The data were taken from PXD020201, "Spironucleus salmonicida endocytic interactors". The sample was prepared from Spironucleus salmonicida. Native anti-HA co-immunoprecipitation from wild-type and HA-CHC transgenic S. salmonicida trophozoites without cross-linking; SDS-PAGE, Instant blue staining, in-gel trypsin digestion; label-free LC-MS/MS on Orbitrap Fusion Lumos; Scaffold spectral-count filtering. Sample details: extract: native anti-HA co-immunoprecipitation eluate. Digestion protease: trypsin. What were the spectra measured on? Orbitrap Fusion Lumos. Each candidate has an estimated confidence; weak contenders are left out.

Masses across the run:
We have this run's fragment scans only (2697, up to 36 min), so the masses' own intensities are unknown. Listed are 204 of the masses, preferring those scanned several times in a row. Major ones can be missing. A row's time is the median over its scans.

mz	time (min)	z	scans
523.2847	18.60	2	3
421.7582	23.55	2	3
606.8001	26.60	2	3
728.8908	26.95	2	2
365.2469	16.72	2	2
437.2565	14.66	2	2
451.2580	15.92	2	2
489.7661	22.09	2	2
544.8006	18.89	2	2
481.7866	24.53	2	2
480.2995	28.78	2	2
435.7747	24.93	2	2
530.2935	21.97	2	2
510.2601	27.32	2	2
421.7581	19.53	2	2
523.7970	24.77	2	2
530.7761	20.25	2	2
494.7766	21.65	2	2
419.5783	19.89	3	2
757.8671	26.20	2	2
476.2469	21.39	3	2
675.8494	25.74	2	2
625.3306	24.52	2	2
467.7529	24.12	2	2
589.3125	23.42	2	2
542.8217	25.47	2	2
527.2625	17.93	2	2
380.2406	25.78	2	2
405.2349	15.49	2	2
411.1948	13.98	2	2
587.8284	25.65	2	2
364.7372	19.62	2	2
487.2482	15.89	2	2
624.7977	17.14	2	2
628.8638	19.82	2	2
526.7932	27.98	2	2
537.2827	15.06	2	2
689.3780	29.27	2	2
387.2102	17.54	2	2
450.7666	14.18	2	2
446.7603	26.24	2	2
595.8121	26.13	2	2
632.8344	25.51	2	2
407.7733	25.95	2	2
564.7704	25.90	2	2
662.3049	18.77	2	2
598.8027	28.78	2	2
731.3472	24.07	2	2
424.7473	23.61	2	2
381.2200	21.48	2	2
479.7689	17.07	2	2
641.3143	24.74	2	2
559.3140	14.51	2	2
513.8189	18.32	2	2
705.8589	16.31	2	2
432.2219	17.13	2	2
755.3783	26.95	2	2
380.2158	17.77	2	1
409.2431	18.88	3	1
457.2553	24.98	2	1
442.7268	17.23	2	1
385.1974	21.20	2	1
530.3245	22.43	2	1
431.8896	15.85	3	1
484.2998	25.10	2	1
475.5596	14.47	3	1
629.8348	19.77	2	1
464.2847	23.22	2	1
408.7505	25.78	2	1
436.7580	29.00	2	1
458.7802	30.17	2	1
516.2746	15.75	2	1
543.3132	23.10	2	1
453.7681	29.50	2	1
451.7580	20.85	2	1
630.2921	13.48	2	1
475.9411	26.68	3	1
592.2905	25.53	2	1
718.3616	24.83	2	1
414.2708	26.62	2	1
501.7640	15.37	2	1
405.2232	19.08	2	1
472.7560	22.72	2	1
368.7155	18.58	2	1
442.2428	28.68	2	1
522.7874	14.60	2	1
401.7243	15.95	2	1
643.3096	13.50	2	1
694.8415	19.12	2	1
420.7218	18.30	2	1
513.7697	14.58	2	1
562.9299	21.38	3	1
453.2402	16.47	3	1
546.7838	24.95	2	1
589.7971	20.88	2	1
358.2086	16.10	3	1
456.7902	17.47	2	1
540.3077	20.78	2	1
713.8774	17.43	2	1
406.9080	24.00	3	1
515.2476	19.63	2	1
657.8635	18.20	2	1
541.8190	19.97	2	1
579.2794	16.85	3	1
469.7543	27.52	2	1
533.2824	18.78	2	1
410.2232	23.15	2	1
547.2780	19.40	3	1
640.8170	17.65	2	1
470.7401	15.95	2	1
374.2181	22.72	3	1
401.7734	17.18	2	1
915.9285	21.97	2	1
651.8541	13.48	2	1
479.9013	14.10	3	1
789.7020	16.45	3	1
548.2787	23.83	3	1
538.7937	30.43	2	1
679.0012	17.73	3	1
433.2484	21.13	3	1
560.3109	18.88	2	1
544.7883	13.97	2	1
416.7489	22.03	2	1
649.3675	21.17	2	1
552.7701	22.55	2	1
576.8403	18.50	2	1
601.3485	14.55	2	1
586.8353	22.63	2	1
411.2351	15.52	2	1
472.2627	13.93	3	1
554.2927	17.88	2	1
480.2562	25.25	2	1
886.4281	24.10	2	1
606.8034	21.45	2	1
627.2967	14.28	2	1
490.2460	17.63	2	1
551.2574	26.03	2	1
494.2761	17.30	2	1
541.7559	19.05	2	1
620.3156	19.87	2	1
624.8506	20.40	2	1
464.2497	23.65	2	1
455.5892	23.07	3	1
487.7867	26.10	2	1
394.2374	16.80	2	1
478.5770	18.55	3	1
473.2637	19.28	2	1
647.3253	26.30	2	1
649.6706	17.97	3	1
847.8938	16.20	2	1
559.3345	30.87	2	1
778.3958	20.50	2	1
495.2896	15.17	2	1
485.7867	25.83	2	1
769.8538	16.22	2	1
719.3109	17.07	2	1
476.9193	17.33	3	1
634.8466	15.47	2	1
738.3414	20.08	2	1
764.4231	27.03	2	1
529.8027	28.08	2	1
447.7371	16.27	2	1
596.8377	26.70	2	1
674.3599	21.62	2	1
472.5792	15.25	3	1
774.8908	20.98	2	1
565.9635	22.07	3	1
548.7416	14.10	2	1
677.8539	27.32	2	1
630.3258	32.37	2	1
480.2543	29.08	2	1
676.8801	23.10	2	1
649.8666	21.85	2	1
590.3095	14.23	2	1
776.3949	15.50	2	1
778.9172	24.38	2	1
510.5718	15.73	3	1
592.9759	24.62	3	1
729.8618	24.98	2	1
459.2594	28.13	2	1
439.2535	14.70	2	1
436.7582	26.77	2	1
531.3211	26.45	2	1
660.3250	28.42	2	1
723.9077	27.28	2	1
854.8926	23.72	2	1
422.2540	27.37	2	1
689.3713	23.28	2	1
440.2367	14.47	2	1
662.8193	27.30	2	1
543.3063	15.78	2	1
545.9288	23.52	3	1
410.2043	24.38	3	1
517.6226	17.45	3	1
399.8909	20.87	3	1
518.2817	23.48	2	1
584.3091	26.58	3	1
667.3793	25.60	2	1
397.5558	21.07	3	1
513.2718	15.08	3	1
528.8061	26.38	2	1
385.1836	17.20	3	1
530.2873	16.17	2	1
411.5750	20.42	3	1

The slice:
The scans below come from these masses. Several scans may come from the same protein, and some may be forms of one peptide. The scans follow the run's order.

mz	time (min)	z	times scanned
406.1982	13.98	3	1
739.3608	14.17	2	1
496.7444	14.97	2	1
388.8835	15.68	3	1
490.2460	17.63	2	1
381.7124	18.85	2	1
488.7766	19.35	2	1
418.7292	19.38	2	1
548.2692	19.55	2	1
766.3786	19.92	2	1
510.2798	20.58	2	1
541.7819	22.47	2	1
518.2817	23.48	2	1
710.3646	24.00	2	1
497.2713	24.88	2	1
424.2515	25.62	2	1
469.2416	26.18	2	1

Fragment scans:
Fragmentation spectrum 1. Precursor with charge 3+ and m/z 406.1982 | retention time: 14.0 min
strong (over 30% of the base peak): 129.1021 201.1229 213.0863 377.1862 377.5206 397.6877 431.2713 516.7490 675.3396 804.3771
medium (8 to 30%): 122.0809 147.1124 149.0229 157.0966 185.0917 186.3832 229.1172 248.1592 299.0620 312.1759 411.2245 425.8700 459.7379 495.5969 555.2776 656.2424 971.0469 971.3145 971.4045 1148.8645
Ions assigned: y1 = 147.1124; y3 = 431.2713; y5 = 675.3396; y6 = 804.3771; y8^2+ = 516.7490; y9^3+ = 377.1862; b2 = 185.0917; y1-H2O = 129.1021; a2 = 157.0966; y9^3+ isotope = 377.5206
Possible sequences:
#1 SPDLEEDQRK - 99%
From: Uncharacterized protein (SS50377_24564, A0A9P8LQL1)

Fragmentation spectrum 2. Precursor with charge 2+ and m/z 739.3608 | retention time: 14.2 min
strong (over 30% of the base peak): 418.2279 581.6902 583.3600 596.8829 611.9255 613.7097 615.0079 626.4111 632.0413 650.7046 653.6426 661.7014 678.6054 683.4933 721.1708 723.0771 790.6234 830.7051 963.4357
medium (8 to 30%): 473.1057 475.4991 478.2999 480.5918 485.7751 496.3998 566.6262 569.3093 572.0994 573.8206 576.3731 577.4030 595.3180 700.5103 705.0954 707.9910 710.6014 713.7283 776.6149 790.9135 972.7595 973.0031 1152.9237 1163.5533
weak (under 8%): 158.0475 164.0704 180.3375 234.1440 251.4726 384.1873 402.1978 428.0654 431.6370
Ions assigned: y2 = 234.1440; y4 = 418.2279; y9 = 963.4357; y11 = 1163.5533; b4 = 402.1978; b4-H2O = 384.1873
Possible sequences:
#1 VSQSISNDQTPSSK - 90%
From: WD40 repeat protein (SS50377_12712, V6LRD0)

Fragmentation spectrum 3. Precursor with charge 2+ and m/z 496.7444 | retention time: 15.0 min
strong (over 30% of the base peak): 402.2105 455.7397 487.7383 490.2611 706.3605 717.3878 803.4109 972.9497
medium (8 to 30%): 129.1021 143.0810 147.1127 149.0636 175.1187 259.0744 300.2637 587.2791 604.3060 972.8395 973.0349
Ions assigned: y1 = 175.1187; y4 = 490.2611; y5 = 604.3060; y6 = 717.3878; y5-NH3 = 587.2791; b2-NH3 = 259.0744; precursor-H2O^2+ = 487.7383
Possible sequences:
#1 QM(+15.99)LNSEVR - 99%
From: Uncharacterized protein (SS50377_18668, V6LM91)

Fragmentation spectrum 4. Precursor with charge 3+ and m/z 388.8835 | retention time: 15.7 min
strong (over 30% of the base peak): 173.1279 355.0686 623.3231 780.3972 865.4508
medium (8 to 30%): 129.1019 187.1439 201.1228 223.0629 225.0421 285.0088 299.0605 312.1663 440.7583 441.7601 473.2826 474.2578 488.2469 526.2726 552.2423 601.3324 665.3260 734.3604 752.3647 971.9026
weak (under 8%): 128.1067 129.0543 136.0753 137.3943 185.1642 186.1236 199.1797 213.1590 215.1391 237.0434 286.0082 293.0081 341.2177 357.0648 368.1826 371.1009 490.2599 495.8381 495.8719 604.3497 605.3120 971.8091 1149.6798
Ions assigned: y4 = 526.2726; y5 = 623.3231; y5^2+ = 312.1663; y6 = 752.3647; y7 = 865.4508; b2 = 201.1228; y1-H2O = 129.1019; y6-H2O = 734.3604; a2 = 173.1279; int VI-CO = 185.1642; int VI = 213.1590
Possible sequences:
#1 VTVIEPHNQK - 99%
From: WD40 repeat protein (SS50377_12712, V6LRD0)

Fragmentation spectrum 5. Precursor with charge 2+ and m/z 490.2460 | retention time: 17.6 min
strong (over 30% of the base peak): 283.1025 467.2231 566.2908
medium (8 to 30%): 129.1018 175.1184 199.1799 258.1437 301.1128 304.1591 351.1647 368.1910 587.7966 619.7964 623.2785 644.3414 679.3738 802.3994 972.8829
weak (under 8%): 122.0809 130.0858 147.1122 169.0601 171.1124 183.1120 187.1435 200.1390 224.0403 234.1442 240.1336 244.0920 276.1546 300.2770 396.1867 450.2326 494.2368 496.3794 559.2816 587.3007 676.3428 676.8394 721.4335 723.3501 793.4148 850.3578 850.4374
Ions assigned: y1 = 175.1184; y2 = 304.1591; y3 = 467.2231; y4 = 566.2908; y5 = 679.3738; y6 = 793.4148; y7 = 850.4374; b3 = 301.1128; b2-H2O = 169.0601; b3-H2O = 283.1025; b4-H2O = 396.1867
Possible sequences:
#1 EGNIVYER - 99%
From: WD40 repeat protein (SS50377_12712, V6LRD0)

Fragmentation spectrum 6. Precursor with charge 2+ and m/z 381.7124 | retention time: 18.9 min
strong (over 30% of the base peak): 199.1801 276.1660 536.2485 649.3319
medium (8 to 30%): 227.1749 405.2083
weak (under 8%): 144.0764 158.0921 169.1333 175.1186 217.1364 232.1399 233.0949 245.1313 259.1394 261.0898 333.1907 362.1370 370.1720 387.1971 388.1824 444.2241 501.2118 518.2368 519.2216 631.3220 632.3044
Ions assigned: y5 = 536.2485; y6 = 649.3319; b2 = 227.1749; y5-H2O = 518.2368; y5-NH3 = 519.2216; y6-H2O = 631.3220; y6-NH3 = 632.3044; a2 = 199.1801
Possible sequences:
#1 LISMNGK - 35%
#2 LIMSNGK - 10%
#3 other - 55%
From: Uncharacterized protein (SS50377_18668, V6LM91), if the peptide is right

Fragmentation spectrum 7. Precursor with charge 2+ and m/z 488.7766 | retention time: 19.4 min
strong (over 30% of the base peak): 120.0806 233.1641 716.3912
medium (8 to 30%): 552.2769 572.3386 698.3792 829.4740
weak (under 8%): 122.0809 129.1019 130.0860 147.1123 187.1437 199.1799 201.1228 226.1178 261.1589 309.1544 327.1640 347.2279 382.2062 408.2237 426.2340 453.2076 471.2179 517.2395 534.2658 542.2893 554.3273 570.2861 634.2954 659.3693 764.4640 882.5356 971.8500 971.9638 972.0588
Ions assigned: y1 = 147.1123; y3 = 347.2279; y5 = 572.3386; y6 = 659.3693; y7 = 716.3912; y8 = 829.4740; b2 = 261.1589; y1-H2O = 129.1019; y1-NH3 = 130.0860; y5-H2O = 554.3273; y7-H2O = 698.3792; a2 = 233.1641; int TV = 201.1228; int PQ = 226.1178; int PQT-H2O = 309.1544; int PQT = 327.1640; int PQTV = 426.2340; immonium F = 120.0806
Possible sequences:
#1 FIGSPQTVK - 99%
From: Uncharacterized protein (SS50377_24564, A0A9P8LQL1)

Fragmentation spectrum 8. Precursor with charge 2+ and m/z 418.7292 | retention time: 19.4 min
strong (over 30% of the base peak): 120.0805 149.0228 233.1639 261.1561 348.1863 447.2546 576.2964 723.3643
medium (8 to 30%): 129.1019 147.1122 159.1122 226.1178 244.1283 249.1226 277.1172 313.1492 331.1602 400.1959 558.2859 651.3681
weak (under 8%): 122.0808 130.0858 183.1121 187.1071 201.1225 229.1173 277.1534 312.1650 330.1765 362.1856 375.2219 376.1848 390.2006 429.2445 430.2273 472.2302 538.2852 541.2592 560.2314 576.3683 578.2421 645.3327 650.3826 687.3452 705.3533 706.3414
Ions assigned: y1 = 147.1122; y3 = 348.1863; y4 = 447.2546; y6 = 723.3643; y6^2+ = 362.1856; b2 = 261.1561; b3 = 390.2006; b5 = 576.2964; y1-H2O = 129.1019; y1-NH3 = 130.0858; y2-NH3 = 244.1283; y3-H2O = 330.1765; y3-NH3 = 331.1602; y4-H2O = 429.2445; y4-NH3 = 430.2273; y6-H2O = 705.3533; y6-NH3 = 706.3414; b5-H2O = 558.2859; a2 = 233.1639; int VS-CO = 159.1122; int VS = 187.1071; int EV-CO = 201.1225; int EV = 229.1173; int FE-CO = 249.1226; int FE = 277.1172; int FEV = 376.1848; immonium F = 120.0805
Possible sequences:
#1 IFEVSNK - 99%
From: Uncharacterized protein (SS50377_24564, A0A9P8LQL1)

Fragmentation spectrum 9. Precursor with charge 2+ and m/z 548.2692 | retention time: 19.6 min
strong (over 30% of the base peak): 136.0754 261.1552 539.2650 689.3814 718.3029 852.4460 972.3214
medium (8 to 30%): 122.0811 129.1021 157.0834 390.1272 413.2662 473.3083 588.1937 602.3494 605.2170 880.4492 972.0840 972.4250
Ions assigned: y2 = 261.1552; y4 = 473.3083; y5 = 602.3494; y6 = 689.3814; y7 = 852.4460; y1-H2O = 129.1021; b3-NH3 = 390.1272; b5-H2O = 605.2170; b6-H2O = 718.3029; precursor-H2O^2+ = 539.2650; immonium Y = 136.0754
Possible sequences:
#1 QDYSELVNK - 99%
From: Uncharacterized protein (SS50377_18668, V6LM91)

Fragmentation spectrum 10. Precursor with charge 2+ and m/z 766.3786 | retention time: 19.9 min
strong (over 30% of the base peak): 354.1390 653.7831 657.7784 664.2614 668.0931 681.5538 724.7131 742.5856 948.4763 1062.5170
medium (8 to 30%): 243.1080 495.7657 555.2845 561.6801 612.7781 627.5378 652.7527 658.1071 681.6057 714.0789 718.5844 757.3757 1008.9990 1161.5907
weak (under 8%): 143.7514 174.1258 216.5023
Ions assigned: y8 = 948.4763; y9 = 1062.5170; y10 = 1161.5907; b2 = 243.1080; b3-NH3 = 354.1390; precursor-H2O^2+ = 757.3757
Possible sequences:
#1 QNQVNPNAQDYIK - 90%
From: Uncharacterized protein (SS50377_18668, V6LM91)

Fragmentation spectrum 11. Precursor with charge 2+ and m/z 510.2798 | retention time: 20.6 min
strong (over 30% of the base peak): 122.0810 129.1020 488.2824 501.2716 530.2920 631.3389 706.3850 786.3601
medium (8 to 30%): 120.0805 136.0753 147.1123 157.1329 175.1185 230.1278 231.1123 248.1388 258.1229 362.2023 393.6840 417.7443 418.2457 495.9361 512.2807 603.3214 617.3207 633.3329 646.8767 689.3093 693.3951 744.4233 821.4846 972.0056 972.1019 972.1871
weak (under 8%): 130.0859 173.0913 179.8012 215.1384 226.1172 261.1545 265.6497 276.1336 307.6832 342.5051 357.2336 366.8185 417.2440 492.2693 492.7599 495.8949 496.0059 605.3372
Ions assigned: y1 = 147.1123; y2 = 261.1545; y3 = 362.2023; y5 = 530.2920; y5^2+ = 265.6497; y6 = 631.3389; y7 = 744.4233; b2 = 276.1336; y1-H2O = 129.1020; y1-NH3 = 130.0859; y5-H2O = 512.2807; b2-H2O = 258.1229; a2 = 248.1388; precursor-H2O^2+ = 501.2716; immonium F = 120.0805
Possible sequences:
#1 QFLTPATNK - 99%
From: Uncharacterized protein (SS50377_17362, V6LQM6)

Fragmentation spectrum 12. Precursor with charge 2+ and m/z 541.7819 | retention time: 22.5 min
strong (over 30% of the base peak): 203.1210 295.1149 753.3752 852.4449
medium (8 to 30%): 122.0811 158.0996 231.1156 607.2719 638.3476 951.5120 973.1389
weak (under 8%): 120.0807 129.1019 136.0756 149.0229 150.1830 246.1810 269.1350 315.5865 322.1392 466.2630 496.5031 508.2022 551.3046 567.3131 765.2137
Ions assigned: y2 = 246.1810; y4 = 466.2630; y5 = 567.3131; y6 = 638.3476; y7 = 753.3752; y8 = 852.4449; y9 = 951.5120; b2 = 231.1156; y1-H2O = 129.1019; a2 = 203.1210; int TGY = 322.1392; immonium Y = 136.0756
Possible sequences:
#1 MVVDATGYVK - 99%
From: Uncharacterized protein (SS50377_24564, A0A9P8LQL1)

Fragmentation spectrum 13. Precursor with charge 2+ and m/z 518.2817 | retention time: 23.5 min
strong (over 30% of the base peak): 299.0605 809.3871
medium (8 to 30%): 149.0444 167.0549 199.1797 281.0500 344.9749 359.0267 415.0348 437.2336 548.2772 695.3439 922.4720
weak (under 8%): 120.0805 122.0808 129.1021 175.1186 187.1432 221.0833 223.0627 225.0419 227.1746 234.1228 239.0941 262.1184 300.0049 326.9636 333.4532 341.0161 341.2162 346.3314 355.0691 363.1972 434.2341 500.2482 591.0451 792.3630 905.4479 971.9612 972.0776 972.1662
Ions assigned: y1 = 175.1186; y3 = 363.1972; y4 = 434.2341; y5 = 548.2772; y6 = 695.3439; y7 = 809.3871; y8 = 922.4720; b2 = 227.1746; b3 = 341.2162; y7-NH3 = 792.3630; y8-NH3 = 905.4479; a2 = 199.1797; immonium F = 120.0805
Possible sequences:
#1 ILNFNATSR - 99%
From: Uncharacterized protein (SS50377_24564, A0A9P8LQL1)

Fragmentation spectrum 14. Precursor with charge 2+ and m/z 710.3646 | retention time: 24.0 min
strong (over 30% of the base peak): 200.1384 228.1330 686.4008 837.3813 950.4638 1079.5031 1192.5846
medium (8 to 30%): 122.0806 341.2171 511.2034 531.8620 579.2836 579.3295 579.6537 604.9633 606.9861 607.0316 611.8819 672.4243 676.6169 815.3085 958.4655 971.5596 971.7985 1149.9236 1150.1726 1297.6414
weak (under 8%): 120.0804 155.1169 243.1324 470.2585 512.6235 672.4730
Ions assigned: y6 = 837.3813; y7 = 950.4638; y8 = 1079.5031; y9 = 1192.5846; b2 = 228.1330; b3 = 341.2171; b4 = 470.2585; a2 = 200.1384; int IE = 243.1324
Possible sequences:
#1 NIIEIQEQYNR - 90%
From: Uncharacterized protein (SS50377_18668, V6LM91)

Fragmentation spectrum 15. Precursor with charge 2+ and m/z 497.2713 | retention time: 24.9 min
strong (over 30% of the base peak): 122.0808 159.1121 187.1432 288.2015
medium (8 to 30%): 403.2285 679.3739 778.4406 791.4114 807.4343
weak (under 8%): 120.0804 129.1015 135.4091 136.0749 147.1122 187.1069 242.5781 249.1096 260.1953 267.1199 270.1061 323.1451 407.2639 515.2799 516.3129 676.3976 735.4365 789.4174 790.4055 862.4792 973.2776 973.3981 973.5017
Ions assigned: y2 = 288.2015; y3 = 403.2285; y4 = 516.3129; y5 = 679.3739; y6 = 807.4343; b2 = 187.1069; y6-H2O = 789.4174; y6-NH3 = 790.4055; a2 = 159.1121; immonium Y = 136.0749
Possible sequences:
#1 SVQYLDLR - 99%
From: Uncharacterized protein (SS50377_16636, V6LS36)

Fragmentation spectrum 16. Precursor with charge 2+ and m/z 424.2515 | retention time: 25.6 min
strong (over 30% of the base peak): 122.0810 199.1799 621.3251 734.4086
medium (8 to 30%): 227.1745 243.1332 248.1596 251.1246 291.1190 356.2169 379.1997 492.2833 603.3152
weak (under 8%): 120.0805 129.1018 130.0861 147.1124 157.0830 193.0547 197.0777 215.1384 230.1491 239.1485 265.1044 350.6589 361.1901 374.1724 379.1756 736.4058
Ions assigned: y1 = 147.1124; y2 = 248.1596; y3 = 379.1997; y4 = 492.2833; y5 = 621.3251; y6 = 734.4086; b2 = 227.1745; b3 = 356.2169; y1-H2O = 129.1018; y1-NH3 = 130.0861; y2-H2O = 230.1491; y3-H2O = 361.1901; y5-H2O = 603.3152; a2 = 199.1799; int LE-CO = 215.1384; int LE = 243.1332; int ELM = 374.1724
Possible sequences:
#1 ILELMTK - 99%
From: Uncharacterized protein (SS50377_24564, A0A9P8LQL1)

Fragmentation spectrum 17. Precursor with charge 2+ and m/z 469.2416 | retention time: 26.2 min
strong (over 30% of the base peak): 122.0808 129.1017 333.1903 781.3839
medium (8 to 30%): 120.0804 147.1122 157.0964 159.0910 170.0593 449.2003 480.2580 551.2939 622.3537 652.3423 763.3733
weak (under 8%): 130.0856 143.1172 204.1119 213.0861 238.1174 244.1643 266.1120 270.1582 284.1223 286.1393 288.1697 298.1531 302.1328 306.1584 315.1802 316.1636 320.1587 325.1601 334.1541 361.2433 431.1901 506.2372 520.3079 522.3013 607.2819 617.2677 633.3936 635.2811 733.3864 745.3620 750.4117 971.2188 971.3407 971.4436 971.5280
Ions assigned: y1 = 147.1122; y2 = 333.1903; y3 = 480.2580; y4 = 551.2939; y5 = 652.3423; y6 = 781.3839; b2 = 157.0964; b3 = 286.1393; y1-NH3 = 130.0856; y2-H2O = 315.1802; y2-NH3 = 316.1636; y6-H2O = 763.3733; a2 = 129.1017; int ETA-H2O = 284.1223; int ETA = 302.1328; int FW-CO = 306.1584; int TAF = 320.1587; int FW = 334.1541; int ETAF = 449.2003; int TAFW = 506.2372; immonium F = 120.0804; immonium W = 159.0910
Possible sequences:
#1 GVETAFWK - 99%
From: a variant or close relative of Uncharacterized protein (SS50377_24564, A0A9P8LQL1)

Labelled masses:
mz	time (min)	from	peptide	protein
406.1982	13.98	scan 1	SPDLEEDQRK	Uncharacterized protein (A0A9P8LQL1)
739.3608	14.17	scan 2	VSQSISNDQTPSSK	WD40 repeat protein (V6LRD0)
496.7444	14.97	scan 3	QM(+15.99)LNSEVR	Uncharacterized protein (V6LM91)
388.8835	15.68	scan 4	VTVIEPHNQK	WD40 repeat protein (V6LRD0)
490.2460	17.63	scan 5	EGNIVYER	WD40 repeat protein (V6LRD0)
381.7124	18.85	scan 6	LISMNGK (only a guess)	Uncharacterized protein (V6LM91), if the peptide is right
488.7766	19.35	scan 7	FIGSPQTVK	Uncharacterized protein (A0A9P8LQL1)
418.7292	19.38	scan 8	IFEVSNK	Uncharacterized protein (A0A9P8LQL1)
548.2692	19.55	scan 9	QDYSELVNK	Uncharacterized protein (V6LM91)
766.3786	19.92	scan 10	QNQVNPNAQDYIK	Uncharacterized protein (V6LM91)
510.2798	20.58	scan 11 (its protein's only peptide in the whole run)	QFLTPATNK	Uncharacterized protein (V6LQM6) (rests on one peptide)
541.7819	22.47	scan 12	MVVDATGYVK	Uncharacterized protein (A0A9P8LQL1)
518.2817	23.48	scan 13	ILNFNATSR	Uncharacterized protein (A0A9P8LQL1)
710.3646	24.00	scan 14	NIIEIQEQYNR	Uncharacterized protein (V6LM91)
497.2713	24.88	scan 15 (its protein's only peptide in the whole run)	SVQYLDLR	Uncharacterized protein (V6LS36) (rests on one peptide)
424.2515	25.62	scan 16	ILELMTK	Uncharacterized protein (A0A9P8LQL1)
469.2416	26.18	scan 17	GVETAFWK	a variant or close relative of Uncharacterized protein (A0A9P8LQL1)

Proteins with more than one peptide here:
- Scans 1, 7, 8, 12, 13, 16 and 17: 7 peptides of Uncharacterized protein (SS50377_24564, A0A9P8LQL1) or of its close relatives.
- Scans 2, 4 and 5: 3 peptides of WD40 repeat protein (SS50377_12712, V6LRD0). These scans cover residues 177-184, 199-212 and 348-357 of its 1428 residues.
- Scans 3, 9, 10 and 14: 4 peptides of Uncharacterized protein (SS50377_18668, V6LM91). These scans cover residues 142-154, 479-489, 525-533 and 644-651 of its 936 residues. Scan 6 may belong here too.